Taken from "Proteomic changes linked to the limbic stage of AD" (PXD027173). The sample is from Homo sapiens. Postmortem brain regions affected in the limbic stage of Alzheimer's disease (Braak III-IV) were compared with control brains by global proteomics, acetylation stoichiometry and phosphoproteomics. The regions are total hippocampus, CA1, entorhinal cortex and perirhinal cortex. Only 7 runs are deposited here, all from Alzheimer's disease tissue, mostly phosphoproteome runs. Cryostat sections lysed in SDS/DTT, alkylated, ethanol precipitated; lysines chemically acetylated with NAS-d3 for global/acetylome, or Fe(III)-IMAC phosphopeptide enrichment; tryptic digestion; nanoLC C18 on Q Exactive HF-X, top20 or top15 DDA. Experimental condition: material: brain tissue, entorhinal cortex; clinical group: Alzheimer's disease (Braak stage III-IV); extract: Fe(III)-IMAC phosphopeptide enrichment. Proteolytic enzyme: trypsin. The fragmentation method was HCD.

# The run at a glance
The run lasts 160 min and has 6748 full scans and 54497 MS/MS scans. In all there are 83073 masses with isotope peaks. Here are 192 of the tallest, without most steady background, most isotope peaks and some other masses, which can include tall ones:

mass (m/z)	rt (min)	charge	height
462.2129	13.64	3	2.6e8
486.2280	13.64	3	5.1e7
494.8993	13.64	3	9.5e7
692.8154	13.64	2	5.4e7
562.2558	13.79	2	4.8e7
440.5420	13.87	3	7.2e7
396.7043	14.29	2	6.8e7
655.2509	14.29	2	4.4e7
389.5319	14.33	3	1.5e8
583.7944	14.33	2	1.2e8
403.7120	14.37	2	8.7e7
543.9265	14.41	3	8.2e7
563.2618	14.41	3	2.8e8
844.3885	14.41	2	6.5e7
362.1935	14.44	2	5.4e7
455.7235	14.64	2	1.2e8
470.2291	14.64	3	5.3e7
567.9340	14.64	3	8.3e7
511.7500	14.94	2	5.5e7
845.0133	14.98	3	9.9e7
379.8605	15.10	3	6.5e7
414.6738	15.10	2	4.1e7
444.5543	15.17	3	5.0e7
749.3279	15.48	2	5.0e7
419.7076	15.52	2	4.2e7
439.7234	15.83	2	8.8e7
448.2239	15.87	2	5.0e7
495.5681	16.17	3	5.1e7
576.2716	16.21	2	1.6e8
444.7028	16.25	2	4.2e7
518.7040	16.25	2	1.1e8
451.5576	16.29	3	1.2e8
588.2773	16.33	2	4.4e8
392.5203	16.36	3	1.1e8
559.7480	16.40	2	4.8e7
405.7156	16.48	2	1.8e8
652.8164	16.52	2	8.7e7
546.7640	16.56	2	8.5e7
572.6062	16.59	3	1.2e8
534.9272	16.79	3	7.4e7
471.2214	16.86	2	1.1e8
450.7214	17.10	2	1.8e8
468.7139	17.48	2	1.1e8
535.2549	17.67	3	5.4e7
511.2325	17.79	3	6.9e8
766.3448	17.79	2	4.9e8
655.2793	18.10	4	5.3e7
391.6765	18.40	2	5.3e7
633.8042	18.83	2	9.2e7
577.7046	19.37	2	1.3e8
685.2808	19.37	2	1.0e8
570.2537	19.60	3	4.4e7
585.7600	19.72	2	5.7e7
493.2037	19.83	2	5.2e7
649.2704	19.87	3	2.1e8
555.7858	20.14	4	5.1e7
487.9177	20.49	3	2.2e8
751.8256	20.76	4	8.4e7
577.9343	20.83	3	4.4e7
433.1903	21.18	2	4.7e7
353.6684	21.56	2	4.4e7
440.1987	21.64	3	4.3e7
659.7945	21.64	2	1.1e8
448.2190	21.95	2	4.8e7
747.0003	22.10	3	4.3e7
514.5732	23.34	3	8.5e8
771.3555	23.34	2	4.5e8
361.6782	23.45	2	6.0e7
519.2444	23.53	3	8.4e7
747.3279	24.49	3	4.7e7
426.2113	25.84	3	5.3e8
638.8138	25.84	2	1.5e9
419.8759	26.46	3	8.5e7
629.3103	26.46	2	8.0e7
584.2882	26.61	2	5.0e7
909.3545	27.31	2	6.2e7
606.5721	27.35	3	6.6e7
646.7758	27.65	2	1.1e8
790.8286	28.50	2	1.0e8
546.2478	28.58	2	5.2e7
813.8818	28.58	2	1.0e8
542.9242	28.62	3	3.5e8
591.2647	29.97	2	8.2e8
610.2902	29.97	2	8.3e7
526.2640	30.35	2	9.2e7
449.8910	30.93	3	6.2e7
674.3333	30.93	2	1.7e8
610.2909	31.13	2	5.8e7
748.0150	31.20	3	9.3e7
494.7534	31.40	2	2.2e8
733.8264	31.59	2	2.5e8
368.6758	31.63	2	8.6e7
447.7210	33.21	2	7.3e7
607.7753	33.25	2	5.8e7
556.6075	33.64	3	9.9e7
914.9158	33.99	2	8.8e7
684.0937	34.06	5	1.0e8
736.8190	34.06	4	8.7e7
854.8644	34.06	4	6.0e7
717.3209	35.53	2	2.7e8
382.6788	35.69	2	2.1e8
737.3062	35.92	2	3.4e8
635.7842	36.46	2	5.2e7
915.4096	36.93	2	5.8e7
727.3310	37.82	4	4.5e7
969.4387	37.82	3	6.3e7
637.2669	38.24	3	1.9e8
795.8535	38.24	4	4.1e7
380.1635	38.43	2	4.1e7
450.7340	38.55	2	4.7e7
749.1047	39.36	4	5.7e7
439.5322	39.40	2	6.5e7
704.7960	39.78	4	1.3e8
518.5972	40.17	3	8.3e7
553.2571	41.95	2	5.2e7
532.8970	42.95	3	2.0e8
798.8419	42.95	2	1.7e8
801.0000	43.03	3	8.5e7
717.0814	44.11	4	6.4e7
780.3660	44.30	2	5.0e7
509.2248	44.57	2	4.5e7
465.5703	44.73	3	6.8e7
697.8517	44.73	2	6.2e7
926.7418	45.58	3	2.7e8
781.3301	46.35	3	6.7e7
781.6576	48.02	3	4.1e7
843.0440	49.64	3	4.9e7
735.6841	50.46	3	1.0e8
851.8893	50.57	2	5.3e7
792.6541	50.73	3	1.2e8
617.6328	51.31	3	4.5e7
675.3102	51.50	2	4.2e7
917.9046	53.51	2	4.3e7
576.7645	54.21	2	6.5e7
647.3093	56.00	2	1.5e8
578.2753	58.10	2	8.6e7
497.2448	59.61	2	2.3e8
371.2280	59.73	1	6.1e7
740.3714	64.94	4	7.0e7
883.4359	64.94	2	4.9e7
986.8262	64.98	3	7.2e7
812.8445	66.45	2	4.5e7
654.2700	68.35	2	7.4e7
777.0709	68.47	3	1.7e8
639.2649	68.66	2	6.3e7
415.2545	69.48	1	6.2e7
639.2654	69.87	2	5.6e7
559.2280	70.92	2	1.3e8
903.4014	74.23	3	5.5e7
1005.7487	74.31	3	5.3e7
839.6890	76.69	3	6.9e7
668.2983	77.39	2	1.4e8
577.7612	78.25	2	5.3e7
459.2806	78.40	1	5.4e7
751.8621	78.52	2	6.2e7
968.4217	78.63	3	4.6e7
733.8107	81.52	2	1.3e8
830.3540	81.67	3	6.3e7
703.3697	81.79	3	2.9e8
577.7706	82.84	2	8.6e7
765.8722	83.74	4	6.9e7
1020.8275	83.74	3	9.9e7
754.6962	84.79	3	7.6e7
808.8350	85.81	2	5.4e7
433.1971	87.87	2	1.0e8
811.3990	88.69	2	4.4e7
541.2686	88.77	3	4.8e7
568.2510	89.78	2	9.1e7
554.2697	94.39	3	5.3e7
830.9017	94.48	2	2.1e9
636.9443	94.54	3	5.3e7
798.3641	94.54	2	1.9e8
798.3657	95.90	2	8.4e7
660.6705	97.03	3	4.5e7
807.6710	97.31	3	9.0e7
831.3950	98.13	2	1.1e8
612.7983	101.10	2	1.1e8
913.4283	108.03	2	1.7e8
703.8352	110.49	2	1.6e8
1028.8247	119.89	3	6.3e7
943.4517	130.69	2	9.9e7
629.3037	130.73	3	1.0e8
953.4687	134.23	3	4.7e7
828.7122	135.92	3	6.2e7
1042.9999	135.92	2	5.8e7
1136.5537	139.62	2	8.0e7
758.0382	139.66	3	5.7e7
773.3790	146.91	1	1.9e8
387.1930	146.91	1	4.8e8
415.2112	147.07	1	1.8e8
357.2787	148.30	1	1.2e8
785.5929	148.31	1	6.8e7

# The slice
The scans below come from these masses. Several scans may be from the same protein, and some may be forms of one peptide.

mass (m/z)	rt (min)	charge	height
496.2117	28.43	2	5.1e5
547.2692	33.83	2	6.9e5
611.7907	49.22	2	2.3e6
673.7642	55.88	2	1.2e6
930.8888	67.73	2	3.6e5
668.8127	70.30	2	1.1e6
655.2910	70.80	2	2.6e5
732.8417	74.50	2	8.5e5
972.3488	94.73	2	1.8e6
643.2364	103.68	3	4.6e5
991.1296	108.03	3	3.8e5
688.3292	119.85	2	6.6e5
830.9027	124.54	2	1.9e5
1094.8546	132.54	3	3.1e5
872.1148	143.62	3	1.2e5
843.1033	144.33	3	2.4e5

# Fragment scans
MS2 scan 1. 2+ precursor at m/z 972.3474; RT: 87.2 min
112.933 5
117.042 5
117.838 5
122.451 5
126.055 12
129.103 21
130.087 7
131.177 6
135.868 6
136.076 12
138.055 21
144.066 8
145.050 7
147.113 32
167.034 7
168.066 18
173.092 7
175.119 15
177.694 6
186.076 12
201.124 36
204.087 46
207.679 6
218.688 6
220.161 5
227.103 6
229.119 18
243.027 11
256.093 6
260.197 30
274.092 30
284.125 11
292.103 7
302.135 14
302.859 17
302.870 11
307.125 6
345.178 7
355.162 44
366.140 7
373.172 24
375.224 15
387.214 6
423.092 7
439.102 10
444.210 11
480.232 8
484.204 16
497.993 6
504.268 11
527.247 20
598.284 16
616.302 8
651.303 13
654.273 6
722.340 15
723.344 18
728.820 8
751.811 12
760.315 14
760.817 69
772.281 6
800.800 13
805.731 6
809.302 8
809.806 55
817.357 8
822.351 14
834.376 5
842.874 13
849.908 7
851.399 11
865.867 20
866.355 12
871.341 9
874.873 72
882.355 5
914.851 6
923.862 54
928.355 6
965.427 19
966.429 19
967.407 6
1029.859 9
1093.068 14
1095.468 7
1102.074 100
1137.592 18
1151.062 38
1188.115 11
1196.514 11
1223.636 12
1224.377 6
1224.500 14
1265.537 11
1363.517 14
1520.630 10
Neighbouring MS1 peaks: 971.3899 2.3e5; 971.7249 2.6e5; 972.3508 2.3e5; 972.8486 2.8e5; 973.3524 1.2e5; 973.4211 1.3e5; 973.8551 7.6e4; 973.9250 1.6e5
What each peak is:
129.103,y1-18
130.087,y1-17
147.113,y1
201.124,a2
229.119,b2
260.197,y2
345.178,a4
355.162,b4-18
373.172,b4
375.224,y3
484.204,b5-18
504.268,y4
651.303,y5
722.340,y6
809.302,y14-98^2
965.427,y8
966.429,y8 13C
Shortlist:
#1 DIGSES[Phospho]T[Phospho]EDQAM[Oxidation]EDIK (favoured, 70%)
#2 DIGS[Phospho]ES[Phospho]TEDQAM[Oxidation]EDIK (outside chance, 20%)
#3 DIGS[Phospho]EST[Phospho]EDQAM[Oxidation]EDIK (outside chance, 10%)
Protein: Alpha-S1-casein (CSN1S1, P02662, Bos taurus), a common contaminant

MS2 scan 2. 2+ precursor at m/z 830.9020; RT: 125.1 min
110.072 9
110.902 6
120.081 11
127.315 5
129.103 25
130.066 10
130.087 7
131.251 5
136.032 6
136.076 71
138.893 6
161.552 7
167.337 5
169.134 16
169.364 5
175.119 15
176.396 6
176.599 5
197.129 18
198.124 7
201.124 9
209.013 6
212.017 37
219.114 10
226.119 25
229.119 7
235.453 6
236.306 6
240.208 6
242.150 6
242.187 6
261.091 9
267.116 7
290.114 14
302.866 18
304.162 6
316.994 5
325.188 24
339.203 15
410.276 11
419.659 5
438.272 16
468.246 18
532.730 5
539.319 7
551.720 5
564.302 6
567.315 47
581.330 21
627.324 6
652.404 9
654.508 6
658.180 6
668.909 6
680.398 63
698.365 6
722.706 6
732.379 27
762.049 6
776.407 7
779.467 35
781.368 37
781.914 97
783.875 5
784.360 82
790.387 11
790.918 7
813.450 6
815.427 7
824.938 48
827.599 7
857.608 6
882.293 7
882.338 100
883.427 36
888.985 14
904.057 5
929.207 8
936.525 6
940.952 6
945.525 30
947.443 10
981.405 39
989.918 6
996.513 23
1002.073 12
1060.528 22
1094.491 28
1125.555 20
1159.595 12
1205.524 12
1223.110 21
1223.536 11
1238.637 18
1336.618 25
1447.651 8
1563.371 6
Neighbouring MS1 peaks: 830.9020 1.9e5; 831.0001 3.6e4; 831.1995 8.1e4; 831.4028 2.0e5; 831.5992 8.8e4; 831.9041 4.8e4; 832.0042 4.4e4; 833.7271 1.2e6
What each peak is:
169.134,a2
175.119,y1
197.129,b2
198.124,int PQ-28
226.119,int PQ
242.150,int QL
304.162,y2
325.188,b3
339.203,int PQL
410.276,a4
438.272,b4
468.246,int PQLE
539.319,a5
567.315,b5
581.330,int PQLEI
652.404,a6
680.398,b6
732.379,y13-98^2
779.467,b7
781.368,y13^2
781.914,prec-98^2
784.360,y7-98
882.338,y7
883.427,y8-98
981.405,y8
996.513,y9-98
1094.491,y9
1125.555,y10-98
1205.524,y10-18
1223.536,y10
1238.637,y11-98
1336.618,y11
1447.651,y12-17
Shortlist:
#1 VPQLEIVPNS[Phospho]AEER (secure, 99%)
Protein: Alpha-S1-casein (CSN1S1, P02662, Bos taurus), a common contaminant

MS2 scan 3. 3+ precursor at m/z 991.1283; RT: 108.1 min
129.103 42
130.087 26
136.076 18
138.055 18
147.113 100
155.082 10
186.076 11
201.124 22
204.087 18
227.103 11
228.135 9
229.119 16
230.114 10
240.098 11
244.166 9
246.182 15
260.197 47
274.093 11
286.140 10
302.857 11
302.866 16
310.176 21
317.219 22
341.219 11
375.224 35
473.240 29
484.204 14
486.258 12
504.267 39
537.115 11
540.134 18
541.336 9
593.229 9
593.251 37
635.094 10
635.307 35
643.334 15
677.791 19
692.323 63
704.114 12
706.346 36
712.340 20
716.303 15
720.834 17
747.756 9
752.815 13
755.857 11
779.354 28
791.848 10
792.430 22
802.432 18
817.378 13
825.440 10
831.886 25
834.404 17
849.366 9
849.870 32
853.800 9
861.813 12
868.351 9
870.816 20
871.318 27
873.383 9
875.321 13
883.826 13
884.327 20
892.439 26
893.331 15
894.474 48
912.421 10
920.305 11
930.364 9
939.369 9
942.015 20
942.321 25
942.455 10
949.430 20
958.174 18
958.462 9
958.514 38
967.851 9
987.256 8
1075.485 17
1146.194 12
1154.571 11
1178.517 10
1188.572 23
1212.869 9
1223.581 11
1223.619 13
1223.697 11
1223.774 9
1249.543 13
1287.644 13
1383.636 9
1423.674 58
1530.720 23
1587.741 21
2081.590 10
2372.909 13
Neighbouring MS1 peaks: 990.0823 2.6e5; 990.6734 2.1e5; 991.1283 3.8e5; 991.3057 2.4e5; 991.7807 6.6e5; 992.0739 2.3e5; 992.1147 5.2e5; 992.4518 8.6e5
What each peak is:
129.103,y1-18
130.087,y1-17
136.076,immonium Y
147.113,y1
310.176,y2
341.219,int IVQ
473.240,y3
643.334,y11-98^2
692.323,y11^2
716.303,b7
720.834,y12^2
894.474,y7
912.421,b9
1075.485,b10
1188.572,b11
1287.644,b12
1383.636,y11
1530.720,b14
1587.741,b15
Shortlist:
#1 VSGDYGHPVYIVQDGPPQS[Phospho]PPNIYYK at M+1 (probable, 90%)
Protein: Ephrin-B3 (EFNB3, Q15768)

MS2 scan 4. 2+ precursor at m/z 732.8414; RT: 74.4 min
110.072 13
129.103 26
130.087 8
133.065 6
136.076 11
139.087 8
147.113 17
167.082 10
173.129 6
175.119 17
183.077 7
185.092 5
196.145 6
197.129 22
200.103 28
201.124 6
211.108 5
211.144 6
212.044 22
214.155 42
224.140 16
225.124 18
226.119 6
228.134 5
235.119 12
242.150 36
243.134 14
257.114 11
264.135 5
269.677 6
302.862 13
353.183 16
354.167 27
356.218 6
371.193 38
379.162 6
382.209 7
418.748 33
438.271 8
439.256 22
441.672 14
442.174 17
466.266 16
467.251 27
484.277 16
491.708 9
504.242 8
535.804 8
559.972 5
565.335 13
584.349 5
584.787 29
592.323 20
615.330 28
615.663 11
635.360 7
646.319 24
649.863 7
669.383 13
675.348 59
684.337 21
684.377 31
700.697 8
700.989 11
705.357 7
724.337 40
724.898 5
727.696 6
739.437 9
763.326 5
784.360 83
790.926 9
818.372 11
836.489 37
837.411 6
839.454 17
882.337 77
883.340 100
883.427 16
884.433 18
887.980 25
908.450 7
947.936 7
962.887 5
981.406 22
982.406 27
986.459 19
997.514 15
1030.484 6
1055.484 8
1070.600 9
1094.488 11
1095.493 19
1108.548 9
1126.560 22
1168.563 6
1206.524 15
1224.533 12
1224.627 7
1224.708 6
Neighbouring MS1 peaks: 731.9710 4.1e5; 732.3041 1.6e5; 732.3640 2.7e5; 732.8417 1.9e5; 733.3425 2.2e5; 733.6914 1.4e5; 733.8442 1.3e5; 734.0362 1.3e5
Compared with scan 2, this peptide measures about 196.12 Da lighter. Recurring here: scan 2's y1, y7, y8 and y9. Moved by the same mass: that scan's b4 to 242.150 (b2 here), b5 to 371.193 (b3 here), b6 to 484.277 (b4 here).
What each peak is:
175.119,y1
214.155,a2
224.140,b2-18
225.124,b2-17
242.150,b2
353.183,b3-18
354.167,b3-17
356.218,int LEI
371.193,b3
439.256,int EIVP
441.672,y7^2
466.266,b4-18
467.251,b4-17
484.277,b4
504.242,y4
565.335,b5-18
784.360,y7-98
882.337,y7
883.427,y8-98
981.406,y8
982.406,y8 13C
1094.488,y9
Shortlist:
#1 QLEIVPNS[Phospho]AEER (secure, 99%)
Protein: Alpha-S1-casein (CSN1S1, P02662, Bos taurus), a common contaminant

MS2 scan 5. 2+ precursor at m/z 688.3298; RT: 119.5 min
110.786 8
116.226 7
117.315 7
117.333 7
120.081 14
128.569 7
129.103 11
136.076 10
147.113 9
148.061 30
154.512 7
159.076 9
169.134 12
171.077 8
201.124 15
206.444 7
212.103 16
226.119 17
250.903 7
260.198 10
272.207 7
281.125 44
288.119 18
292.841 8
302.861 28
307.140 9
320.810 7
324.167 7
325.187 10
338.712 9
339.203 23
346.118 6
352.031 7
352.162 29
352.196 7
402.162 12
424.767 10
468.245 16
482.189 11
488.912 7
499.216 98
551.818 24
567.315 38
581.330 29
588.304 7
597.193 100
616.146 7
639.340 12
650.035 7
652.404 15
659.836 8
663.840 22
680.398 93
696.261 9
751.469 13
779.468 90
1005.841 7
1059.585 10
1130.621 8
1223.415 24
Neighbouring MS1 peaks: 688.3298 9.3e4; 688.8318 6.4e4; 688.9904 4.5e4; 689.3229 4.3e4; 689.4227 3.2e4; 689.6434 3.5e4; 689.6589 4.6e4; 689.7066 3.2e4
Relative to scan 2, this peptide measures about 285.14 Da lighter. Recurring here: scan 2's b3, b5, b6 and b7. Shifted by that mass: scan 2's y7 to 597.193 (y5 here), y8 to 696.261 (y6 here).
What each peak is:
148.061,y1
169.134,a2
212.103,int PN
226.119,int PQ
288.119,y3-98
325.187,b3
339.203,int PQL
402.162,y4-98
468.245,int PQLE
499.216,y5-98
567.315,b5
581.330,int PQLEI
597.193,y5
639.340,prec-98^2
652.404,a6
680.398,b6
696.261,y6
751.469,a7
779.468,b7
1059.585,b10-98
1130.621,b11-98
Shortlist:
#1 VPQLEIVPNS[Phospho]AE (secure, 99%)
Protein: Alpha-S1-casein (CSN1S1, P02662, Bos taurus), a common contaminant

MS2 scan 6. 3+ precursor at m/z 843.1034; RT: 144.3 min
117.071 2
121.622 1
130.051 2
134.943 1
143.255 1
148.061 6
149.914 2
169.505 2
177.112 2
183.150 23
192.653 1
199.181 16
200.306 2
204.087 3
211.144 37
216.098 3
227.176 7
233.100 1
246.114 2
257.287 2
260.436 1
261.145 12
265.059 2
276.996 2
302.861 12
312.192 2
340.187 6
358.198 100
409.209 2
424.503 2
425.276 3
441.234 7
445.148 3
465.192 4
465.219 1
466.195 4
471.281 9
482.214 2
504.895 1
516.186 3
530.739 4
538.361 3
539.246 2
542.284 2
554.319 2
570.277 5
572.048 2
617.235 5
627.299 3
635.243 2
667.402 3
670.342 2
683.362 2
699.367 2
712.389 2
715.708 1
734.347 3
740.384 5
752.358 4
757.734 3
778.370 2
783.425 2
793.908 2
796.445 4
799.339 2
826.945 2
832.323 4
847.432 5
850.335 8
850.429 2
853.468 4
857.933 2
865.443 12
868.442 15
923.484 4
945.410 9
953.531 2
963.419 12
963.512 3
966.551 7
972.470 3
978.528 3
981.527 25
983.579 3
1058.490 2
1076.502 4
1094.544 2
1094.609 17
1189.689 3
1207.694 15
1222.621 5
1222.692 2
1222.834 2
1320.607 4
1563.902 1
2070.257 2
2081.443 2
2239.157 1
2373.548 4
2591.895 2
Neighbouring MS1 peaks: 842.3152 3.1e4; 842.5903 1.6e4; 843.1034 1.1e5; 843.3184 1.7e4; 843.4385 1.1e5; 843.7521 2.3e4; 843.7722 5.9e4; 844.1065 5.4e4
What each peak is:
130.051,y1-18
148.061,y1
183.150,int IP-28
199.181,a2
211.144,int IP
216.098,int SQ
227.176,b2
261.145,y2
265.059,int PS[Phospho]
312.192,int IPT
340.187,y3-18
358.198,y3
425.276,b4
441.234,int PTLE
471.281,y4
538.361,b5
570.277,int PTLEE
627.299,int PTLEEG
635.243,int PS[Phospho]PTAT
667.402,b6
796.445,b7
853.468,b8
966.551,b9
1094.609,b10
1189.689,b11-18
1207.694,b11
1222.621,y12-98
1320.607,y12
Shortlist:
#1 IIPTLEEGLQLPS[Phospho]PTATSQLPLE (outside chance, 35%)
#2 IIPTLEEGLQLPSPTATS[Phospho]QLPLE (outside chance, 30%)
#3 IIPTLEEGLQLPSPTAT[Phospho]SQLPLE (outside chance, 25%)
#4 IIPTLEEGLQLPSPT[Phospho]ATSQLPLE (outside chance, 10%)
Protein: Heterogeneous nuclear ribonucleoprotein K (HNRNPK, P61978)

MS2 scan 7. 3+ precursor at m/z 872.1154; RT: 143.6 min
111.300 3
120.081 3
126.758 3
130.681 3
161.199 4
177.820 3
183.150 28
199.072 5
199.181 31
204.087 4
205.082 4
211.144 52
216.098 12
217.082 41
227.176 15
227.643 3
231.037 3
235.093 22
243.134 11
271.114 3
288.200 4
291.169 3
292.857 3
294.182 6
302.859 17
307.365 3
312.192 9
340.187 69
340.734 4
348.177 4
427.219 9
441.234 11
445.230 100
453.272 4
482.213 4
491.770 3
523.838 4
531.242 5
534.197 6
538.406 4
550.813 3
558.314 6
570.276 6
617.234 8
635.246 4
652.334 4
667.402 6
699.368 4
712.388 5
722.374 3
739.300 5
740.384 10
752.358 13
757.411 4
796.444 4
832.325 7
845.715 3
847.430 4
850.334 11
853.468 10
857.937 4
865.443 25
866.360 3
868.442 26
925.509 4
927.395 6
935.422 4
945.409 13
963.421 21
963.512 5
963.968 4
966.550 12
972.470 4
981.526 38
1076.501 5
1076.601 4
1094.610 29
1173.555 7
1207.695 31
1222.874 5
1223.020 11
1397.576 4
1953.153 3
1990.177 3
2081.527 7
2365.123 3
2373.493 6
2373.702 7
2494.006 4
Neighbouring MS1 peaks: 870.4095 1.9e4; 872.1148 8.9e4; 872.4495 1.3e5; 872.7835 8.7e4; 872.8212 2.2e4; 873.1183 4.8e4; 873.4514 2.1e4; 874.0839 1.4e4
What each peak is:
199.181,a2
217.082,y2-18
227.176,b2
235.093,y2
294.182,int IPT-18
312.192,int IPT
340.187,int PLE
348.177,y3
427.219,y4-18
441.234,int PTLE
445.230,y4
453.272,int LPLE
534.197,int PS[Phospho]PTA
558.314,y5
570.276,int PTLEE
635.246,int PS[Phospho]PTAT
667.402,b6
796.444,b7
853.468,b8
966.550,b9
1076.601,b10-18
1094.610,b10
1207.695,b11
Shortlist:
#1 IIPTLEEGLQLPS[Phospho]PTATSQLPLES (outside chance, 35%)
#2 IIPTLEEGLQLPSPTATS[Phospho]QLPLES (outside chance, 25%)
#3 IIPTLEEGLQLPSPTAT[Phospho]SQLPLES (outside chance, 20%)
#4 IIPTLEEGLQLPSPT[Phospho]ATSQLPLES (outside chance, 10%)
Protein: Heterogeneous nuclear ribonucleoprotein K (HNRNPK, P61978)

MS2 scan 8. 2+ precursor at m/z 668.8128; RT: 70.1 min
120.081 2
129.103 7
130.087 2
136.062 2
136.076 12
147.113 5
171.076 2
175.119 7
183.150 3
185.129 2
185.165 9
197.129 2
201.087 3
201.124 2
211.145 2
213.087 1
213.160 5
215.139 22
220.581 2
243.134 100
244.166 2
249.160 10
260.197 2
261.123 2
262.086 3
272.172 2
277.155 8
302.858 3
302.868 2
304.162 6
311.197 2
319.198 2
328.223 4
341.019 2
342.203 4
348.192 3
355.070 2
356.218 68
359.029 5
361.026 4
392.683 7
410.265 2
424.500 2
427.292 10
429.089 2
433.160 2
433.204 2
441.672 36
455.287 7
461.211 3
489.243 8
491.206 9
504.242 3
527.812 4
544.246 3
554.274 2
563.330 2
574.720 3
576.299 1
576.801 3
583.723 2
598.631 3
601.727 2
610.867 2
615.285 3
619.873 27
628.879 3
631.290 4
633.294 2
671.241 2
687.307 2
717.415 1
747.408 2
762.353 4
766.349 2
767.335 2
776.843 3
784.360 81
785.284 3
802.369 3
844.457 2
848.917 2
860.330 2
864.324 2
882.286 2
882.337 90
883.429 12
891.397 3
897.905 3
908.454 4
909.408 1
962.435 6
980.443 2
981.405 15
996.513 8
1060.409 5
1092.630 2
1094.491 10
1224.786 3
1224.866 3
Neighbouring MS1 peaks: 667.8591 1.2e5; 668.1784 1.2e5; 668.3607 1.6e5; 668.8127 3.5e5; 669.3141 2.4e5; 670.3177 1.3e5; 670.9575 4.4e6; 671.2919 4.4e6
Compared with scan 4, this peptide measures about 128.06 Da lighter. Shared peaks include scan 4's y1, y4, y7, y7^2, y8 and y9. Shifted by that mass: that scan's b3 to 243.134 (b2 here), b4 to 356.218 (b3 here).
What each peak is:
175.119,y1
185.165,int IV-28
197.129,int VP
201.087,int AE
213.160,int IV
215.139,a2
243.134,b2
304.162,y2
328.223,a3
342.203,int EIV
356.218,b3
392.683,y7-98^2
427.292,a4
433.160,y7-17^2
433.204,y3
441.672,y7^2
455.287,b4
491.206,y8^2
504.242,y4
671.241,y5
687.307,y6-98
784.360,y7-98
785.284,y6
864.324,y7-18
882.337,y7
883.429,y8-98
981.405,y8
996.513,y9-98
1094.491,y9
Shortlist:
#1 LEIVPNS[Phospho]AEER (secure, 99%)
Protein: Alpha-S1-casein (CSN1S1, P02662, Bos taurus), a common contaminant

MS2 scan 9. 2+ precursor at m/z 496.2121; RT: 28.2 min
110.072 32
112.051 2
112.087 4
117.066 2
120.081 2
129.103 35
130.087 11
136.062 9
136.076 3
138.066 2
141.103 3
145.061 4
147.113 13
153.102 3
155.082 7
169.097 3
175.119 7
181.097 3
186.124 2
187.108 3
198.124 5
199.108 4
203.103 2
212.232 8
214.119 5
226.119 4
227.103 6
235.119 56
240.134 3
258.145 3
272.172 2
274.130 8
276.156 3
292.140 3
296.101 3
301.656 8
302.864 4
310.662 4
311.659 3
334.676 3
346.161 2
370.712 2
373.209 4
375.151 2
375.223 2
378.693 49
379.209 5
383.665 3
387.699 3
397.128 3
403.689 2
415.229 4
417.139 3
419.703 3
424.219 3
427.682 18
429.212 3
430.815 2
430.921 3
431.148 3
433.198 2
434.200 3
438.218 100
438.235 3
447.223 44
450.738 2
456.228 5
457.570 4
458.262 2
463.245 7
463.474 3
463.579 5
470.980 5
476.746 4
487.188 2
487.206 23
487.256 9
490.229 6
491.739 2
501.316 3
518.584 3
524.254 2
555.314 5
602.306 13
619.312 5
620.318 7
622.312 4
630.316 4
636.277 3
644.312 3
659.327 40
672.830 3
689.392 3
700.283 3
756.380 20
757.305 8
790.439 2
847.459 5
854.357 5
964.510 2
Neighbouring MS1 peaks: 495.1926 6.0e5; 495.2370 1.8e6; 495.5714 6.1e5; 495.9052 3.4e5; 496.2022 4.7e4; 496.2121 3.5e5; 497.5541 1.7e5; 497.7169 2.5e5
What each peak is:
110.072,immonium H
112.087,immonium R-17
120.081,immonium F
155.082,int PG
175.119,y1
235.119,b2
274.130,b3-18
292.140,b3
301.656,y6-98^2
378.693,y8-98^2
379.209,y3
427.682,y8^2
447.223,prec-98^2
487.206,prec-18^2
602.306,y6-98
659.327,y7-98
700.283,y6
756.380,y8-98
757.305,y7
854.357,y8
Shortlist:
#1 HPGPGS[Phospho]FGR (secure, 99%)
Protein: Ephrin-B3 (EFNB3, Q15768)

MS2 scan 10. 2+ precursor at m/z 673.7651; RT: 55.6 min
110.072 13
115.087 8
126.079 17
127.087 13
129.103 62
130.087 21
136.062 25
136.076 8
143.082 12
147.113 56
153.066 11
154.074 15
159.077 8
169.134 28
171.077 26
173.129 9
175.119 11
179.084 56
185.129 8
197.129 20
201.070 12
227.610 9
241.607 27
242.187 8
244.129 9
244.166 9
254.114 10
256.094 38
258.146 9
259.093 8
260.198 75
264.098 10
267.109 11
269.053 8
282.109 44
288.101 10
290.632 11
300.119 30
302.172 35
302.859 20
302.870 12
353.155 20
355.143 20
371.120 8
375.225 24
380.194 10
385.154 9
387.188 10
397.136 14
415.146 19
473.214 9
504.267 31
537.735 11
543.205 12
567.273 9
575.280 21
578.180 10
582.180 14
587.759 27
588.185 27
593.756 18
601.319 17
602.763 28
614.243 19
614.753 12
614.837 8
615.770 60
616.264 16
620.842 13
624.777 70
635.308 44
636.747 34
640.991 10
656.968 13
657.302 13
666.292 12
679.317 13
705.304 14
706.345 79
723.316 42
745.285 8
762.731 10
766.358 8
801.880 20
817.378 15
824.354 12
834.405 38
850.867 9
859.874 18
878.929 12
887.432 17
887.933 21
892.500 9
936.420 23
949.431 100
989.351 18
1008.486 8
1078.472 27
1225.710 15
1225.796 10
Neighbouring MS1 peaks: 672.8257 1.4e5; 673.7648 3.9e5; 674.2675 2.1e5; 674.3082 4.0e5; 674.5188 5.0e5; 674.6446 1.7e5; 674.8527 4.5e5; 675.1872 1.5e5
What each peak is:
129.103,y1-18
130.087,y1-17
147.113,y1
171.077,b2-98
242.187,y2-18
260.198,y2
269.053,b2
300.119,b3-98
375.225,y3
415.146,b4-98
504.267,y4
543.205,b5-98
614.243,b6-98
624.777,prec-98^2
635.308,y5
706.345,y6
745.285,b7-98
817.378,y7-17
834.405,y7
949.431,y8
989.351,b9-98
1078.472,y9
Shortlist:
#1 S[Phospho]TEDQAMEDIK (favoured, 75%)
#2 ST[Phospho]EDQAMEDIK (outside chance, 20%)
Protein: Alpha-S1-casein (CSN1S1, P02662, Bos taurus), a common contaminant

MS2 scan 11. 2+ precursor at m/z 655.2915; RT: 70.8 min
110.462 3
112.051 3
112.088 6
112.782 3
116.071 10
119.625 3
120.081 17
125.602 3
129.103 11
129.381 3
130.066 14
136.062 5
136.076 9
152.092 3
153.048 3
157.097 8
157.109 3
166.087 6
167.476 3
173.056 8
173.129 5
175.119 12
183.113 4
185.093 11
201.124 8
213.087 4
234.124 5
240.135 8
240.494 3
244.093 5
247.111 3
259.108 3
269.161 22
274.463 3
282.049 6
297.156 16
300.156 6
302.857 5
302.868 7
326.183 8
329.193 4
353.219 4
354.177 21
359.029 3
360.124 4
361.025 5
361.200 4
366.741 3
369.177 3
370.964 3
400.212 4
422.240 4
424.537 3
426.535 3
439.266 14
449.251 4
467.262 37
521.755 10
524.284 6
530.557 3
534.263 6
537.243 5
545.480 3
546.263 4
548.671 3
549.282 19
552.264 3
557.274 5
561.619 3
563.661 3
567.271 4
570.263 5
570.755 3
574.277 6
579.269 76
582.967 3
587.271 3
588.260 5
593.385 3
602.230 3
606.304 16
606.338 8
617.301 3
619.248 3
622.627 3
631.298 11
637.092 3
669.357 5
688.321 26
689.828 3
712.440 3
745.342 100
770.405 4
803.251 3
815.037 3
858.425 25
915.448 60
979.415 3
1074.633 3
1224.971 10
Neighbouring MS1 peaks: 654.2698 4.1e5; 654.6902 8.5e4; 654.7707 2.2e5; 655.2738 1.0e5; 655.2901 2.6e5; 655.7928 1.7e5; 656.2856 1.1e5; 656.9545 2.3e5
What each peak is:
112.088,immonium R-17
157.109,y1-18
175.119,y1
282.049,b3
297.156,b4-98
329.193,y3
354.177,b5-98
467.262,b6-98
524.284,b7-98
549.282,y13-98^2
574.277,y6
606.304,prec-98^2
631.298,y7
688.321,y8
745.342,y9
858.425,y10
915.448,y11
Shortlist:
#1 GGS[Phospho]LGLGGGGGMGPR (secure, 99%)
Protein: Ephrin-B3 (EFNB3, Q15768)

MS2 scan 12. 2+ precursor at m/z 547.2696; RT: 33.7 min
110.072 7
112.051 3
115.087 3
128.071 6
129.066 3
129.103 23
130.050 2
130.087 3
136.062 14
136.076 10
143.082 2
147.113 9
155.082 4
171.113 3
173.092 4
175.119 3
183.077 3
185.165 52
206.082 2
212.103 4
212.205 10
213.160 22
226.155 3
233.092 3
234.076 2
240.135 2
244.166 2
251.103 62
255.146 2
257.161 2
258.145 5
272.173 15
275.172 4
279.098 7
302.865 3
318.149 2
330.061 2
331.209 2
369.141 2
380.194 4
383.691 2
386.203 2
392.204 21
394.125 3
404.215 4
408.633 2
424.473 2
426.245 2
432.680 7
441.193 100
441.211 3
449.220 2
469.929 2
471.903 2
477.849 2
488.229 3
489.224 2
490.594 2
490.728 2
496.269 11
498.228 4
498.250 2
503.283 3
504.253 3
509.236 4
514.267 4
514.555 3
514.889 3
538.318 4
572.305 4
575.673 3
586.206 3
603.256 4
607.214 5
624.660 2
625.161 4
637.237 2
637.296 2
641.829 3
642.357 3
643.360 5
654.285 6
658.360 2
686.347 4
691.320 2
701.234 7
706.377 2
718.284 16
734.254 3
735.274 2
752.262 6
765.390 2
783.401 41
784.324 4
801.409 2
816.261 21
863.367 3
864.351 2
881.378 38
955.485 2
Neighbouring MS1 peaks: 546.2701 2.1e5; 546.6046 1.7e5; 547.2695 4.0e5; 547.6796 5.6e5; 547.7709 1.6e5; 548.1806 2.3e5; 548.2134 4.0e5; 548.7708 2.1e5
What each peak is:
129.103,y1-18
130.087,y1-17
147.113,y1
185.165,a2
212.103,int PN
213.160,b2
257.161,y2-18
258.145,y2-17
275.172,y2
386.203,y3-18
392.204,y7-98^2
404.215,y3
432.680,y7-17^2
441.193,y7^2
490.728,y8^2
503.283,y4
572.305,y5-98
607.214,int PNS[Phospho]VE
686.347,y6-98
735.274,int PNS[Phospho]VEQ
783.401,y7-98
784.324,y6
863.367,y7-18
864.351,y7-17
881.378,y7
Shortlist:
#1 IVPNS[Phospho]VEQK (secure, 99%)
Protein: Alpha-S1-casein (CSN1S1, P02662, Bos taurus), a common contaminant

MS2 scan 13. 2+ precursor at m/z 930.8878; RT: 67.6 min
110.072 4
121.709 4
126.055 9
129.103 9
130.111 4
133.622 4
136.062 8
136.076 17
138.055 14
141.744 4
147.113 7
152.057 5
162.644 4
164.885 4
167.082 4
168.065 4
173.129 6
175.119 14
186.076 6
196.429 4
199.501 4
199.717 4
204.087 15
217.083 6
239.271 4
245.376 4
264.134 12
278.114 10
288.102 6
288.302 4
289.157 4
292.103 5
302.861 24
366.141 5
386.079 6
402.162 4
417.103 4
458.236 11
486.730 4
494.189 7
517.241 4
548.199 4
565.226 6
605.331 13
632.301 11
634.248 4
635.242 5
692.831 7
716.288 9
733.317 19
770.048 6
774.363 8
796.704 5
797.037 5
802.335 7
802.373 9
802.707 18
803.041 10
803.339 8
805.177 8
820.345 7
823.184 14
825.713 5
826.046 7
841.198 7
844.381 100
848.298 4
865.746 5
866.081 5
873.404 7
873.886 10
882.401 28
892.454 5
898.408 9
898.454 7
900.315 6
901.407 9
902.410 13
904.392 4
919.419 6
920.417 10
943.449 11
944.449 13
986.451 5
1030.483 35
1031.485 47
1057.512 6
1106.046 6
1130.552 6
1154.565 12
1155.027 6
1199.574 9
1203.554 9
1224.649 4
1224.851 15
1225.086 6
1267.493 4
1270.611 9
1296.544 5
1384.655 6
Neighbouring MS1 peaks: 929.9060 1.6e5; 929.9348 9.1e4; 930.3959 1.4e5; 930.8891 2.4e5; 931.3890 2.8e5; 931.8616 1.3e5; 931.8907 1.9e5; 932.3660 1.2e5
What each peak is:
136.076,immonium Y
175.119,y1
217.083,b2
458.236,y4
494.189,b4
548.199,b5-17
565.226,b5
632.301,y6
634.248,b6-98
733.317,b7-98
820.345,b8-98
844.381,y8
900.315,b8-18
919.419,b9-98
943.449,y9
1030.483,y10
1296.544,y12
Shortlist:
#1 TDYNAS[Phospho]VSVPDSSGPER (secure, 99%)
Protein: Heterogeneous nuclear ribonucleoprotein K (HNRNPK, P61978)

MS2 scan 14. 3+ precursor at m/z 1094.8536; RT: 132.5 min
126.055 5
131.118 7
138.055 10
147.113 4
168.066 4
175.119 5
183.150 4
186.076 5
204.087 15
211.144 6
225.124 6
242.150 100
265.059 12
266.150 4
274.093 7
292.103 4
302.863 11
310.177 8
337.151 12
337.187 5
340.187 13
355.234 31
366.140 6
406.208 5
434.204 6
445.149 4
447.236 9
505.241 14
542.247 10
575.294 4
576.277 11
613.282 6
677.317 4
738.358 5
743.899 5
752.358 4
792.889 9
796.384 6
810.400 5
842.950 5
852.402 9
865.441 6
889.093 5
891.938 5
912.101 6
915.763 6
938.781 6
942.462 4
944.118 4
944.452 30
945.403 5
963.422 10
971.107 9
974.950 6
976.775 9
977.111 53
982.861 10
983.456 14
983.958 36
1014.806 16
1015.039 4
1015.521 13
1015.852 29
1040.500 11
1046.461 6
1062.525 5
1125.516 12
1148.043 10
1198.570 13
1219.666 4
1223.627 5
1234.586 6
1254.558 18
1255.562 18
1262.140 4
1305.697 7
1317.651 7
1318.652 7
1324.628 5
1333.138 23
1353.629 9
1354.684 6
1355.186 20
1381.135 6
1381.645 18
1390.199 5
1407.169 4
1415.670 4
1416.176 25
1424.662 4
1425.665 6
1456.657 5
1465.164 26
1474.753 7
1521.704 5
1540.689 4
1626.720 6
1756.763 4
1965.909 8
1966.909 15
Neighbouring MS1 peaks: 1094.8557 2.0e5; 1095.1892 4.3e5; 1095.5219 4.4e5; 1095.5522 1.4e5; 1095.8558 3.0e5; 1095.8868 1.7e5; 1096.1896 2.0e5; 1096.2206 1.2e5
What each peak is:
147.113,y1
225.124,b2-17
242.150,b2
310.177,y2
340.187,int PLE
355.234,b3
447.236,y3
542.247,int PLESD
575.294,y4
613.282,int PLESDA
677.317,y10^2
738.358,y5
852.402,y6
974.950,y16-17^2
976.775,y25^3
983.456,y16^2
1125.516,y8
1219.666,b12-98
1254.558,y9
1255.562,y9 13C
1317.651,b12
1318.652,b12 13C
1353.629,y10
1415.670,y25-98^2
1424.662,y11
1425.665,y11 13C
1626.720,y13
1965.909,y16
1966.909,y16 13C
Shortlist:
#1 LQLPS[Phospho]PTATSQLPLESDAVEC[Carbamidomethyl]LNYQHYK (favoured, 70%)
#2 LQLPSPTATS[Phospho]QLPLESDAVEC[Carbamidomethyl]LNYQHYK (outside chance, 10%)
#3 LQLPSPT[Phospho]ATSQLPLESDAVEC[Carbamidomethyl]LNYQHYK (outside chance, 10%)
#4 LQLPSPTAT[Phospho]SQLPLESDAVEC[Carbamidomethyl]LNYQHYK (outside chance, 5%)
Protein: Heterogeneous nuclear ribonucleoprotein K (HNRNPK, P61978)

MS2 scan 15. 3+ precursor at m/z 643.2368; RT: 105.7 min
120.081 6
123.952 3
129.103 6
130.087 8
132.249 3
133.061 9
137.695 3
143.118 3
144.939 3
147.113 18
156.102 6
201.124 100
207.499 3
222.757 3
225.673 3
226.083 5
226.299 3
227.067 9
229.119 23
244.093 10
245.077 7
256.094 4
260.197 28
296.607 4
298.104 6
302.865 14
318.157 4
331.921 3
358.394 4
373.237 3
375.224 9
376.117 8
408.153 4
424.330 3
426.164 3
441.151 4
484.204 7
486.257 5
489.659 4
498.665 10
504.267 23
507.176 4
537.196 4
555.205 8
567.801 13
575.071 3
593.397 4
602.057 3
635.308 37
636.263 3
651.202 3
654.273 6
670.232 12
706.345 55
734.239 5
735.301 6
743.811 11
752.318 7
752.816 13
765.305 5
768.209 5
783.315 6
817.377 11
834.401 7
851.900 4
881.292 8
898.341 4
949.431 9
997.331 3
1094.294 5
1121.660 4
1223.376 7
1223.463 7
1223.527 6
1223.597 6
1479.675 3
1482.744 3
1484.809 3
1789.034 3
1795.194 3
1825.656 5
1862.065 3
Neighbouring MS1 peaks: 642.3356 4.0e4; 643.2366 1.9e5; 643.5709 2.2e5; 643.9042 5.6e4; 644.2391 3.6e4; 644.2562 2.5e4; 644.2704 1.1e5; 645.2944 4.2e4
What each peak is:
129.103,y1-18
130.087,y1-17
147.113,y1
201.124,a2
227.067,int ED-18
229.119,b2
244.093,int DQ
245.077,int ED
260.197,y2
318.157,y5^2
375.224,y3
376.117,int MED
484.204,b5-98
486.257,y4-18
504.267,y4
635.308,y5
651.202,b6-98
706.345,y6
817.377,y7-17
834.401,y7
881.292,b8-98
949.431,y8
1094.294,b9
Shortlist:
#1 DIGS[Phospho]ES[Phospho]TEDQAMEDIK (favoured, 80%)
#2 DIGS[Phospho]EST[Phospho]EDQAMEDIK (outside chance, 15%)
Protein: Alpha-S1-casein (CSN1S1, P02662, Bos taurus), a common contaminant

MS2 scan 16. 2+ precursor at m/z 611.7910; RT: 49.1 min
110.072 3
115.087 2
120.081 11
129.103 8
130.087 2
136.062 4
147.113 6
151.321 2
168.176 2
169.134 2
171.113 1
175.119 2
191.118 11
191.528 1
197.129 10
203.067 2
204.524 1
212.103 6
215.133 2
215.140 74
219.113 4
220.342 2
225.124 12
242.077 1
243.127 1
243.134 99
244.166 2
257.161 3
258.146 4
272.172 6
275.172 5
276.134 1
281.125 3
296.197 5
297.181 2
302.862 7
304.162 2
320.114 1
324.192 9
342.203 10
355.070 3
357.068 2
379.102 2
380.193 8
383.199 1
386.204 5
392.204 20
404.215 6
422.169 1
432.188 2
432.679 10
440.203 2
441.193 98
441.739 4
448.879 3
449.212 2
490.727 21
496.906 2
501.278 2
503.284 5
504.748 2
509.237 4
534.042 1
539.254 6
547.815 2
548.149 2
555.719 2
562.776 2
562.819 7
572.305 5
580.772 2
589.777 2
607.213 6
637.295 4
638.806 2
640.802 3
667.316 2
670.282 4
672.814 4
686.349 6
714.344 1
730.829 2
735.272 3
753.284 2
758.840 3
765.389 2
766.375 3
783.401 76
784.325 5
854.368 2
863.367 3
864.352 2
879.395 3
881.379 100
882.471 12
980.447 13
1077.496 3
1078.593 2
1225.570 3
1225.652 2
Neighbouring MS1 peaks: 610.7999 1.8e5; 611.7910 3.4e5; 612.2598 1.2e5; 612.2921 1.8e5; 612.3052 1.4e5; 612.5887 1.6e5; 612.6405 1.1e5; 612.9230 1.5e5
Compared with scan 12, this peptide measures about 129.04 Da heavier. Shared peaks include scan 12's y1, y2, y3, y4, y6, y7, y7^2 and y8^2. Moved by the same mass: that scan's b2 to 342.203 (b3 here).
What each peak is:
129.103,y1-18
130.087,y1-17
147.113,y1
169.134,int VP-28
197.129,int VP
212.103,int PN
215.140,a2
225.124,b2-18
243.134,b2
257.161,y2-18
258.146,y2-17
275.172,y2
324.192,b3-18
342.203,b3
379.102,int PNS[Phospho]
386.204,y3-18
392.204,y7-98^2
404.215,y3
432.188,y7-18^2
432.679,y7-17^2
441.193,y7^2
441.739,y8-98^2
490.727,y8^2
503.284,y4
572.305,y5-98
607.213,int PNS[Phospho]VE
670.282,y5
686.349,y6-98
735.272,int PNS[Phospho]VEQ
783.401,y7-98
784.325,y6
863.367,y7-18
864.352,y7-17
881.379,y7
882.471,y8-98
980.447,y8
Shortlist:
#1 EIVPNS[Phospho]VEQK (secure, 99%)
Protein: Alpha-S1-casein (CSN1S1, P02662, Bos taurus), a common contaminant

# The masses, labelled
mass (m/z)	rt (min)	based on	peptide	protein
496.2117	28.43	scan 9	HPGPGS[Phospho]FGR	EFNB3
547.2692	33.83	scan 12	IVPNS[Phospho]VEQK	CSN1S1 of Bos taurus, a contaminant
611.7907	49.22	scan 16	EIVPNS[Phospho]VEQK	CSN1S1 of Bos taurus, a contaminant
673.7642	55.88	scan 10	S[Phospho]TEDQAMEDIK (site uncertain)	CSN1S1 of Bos taurus, a contaminant
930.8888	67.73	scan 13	TDYNAS[Phospho]VSVPDSSGPER	HNRNPK
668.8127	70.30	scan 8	LEIVPNS[Phospho]AEER	CSN1S1 of Bos taurus, a contaminant
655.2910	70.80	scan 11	GGS[Phospho]LGLGGGGGMGPR	EFNB3
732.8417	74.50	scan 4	QLEIVPNS[Phospho]AEER	CSN1S1 of Bos taurus, a contaminant
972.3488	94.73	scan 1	DIGSES[Phospho]T[Phospho]EDQAM[Oxidation]EDIK (site uncertain)	CSN1S1 of Bos taurus, a contaminant
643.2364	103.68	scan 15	DIGS[Phospho]ES[Phospho]TEDQAMEDIK (site uncertain)	CSN1S1 of Bos taurus, a contaminant
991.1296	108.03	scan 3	VSGDYGHPVYIVQDGPPQS[Phospho]PPNIYYK at M+1	EFNB3
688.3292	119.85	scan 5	VPQLEIVPNS[Phospho]AE	CSN1S1 of Bos taurus, a contaminant
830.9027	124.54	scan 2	VPQLEIVPNS[Phospho]AEER	CSN1S1 of Bos taurus, a contaminant
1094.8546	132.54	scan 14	LQLPS[Phospho]PTATSQLPLESDAVEC[Carbamidomethyl]LNYQHYK (site uncertain)	HNRNPK
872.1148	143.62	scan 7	IIPTLEEGLQLPS[Phospho]PTATSQLPLES (site uncertain)	HNRNPK
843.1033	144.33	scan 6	IIPTLEEGLQLPS[Phospho]PTATSQLPLE (site uncertain)	HNRNPK

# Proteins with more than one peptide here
- Scans 1, 2, 4, 5, 8, 10, 12, 15 and 16: 8 peptides of Alpha-S1-casein (CSN1S1, P02662, Bos taurus), a common contaminant. These scans cover residues 58-73, 85-94 and 121-134 of its 214 residues.
- Scans 3, 9 and 11: 3 peptides of Ephrin-B3 (EFNB3, Q15768). These scans cover residues 263-286 and 314-339 of its 340 residues.
- Scans 6, 7, 13 and 14: 4 peptides of Heterogeneous nuclear ribonucleoprotein K (HNRNPK, P61978). These scans cover residues 70-86 and 104-139 of its 463 residues.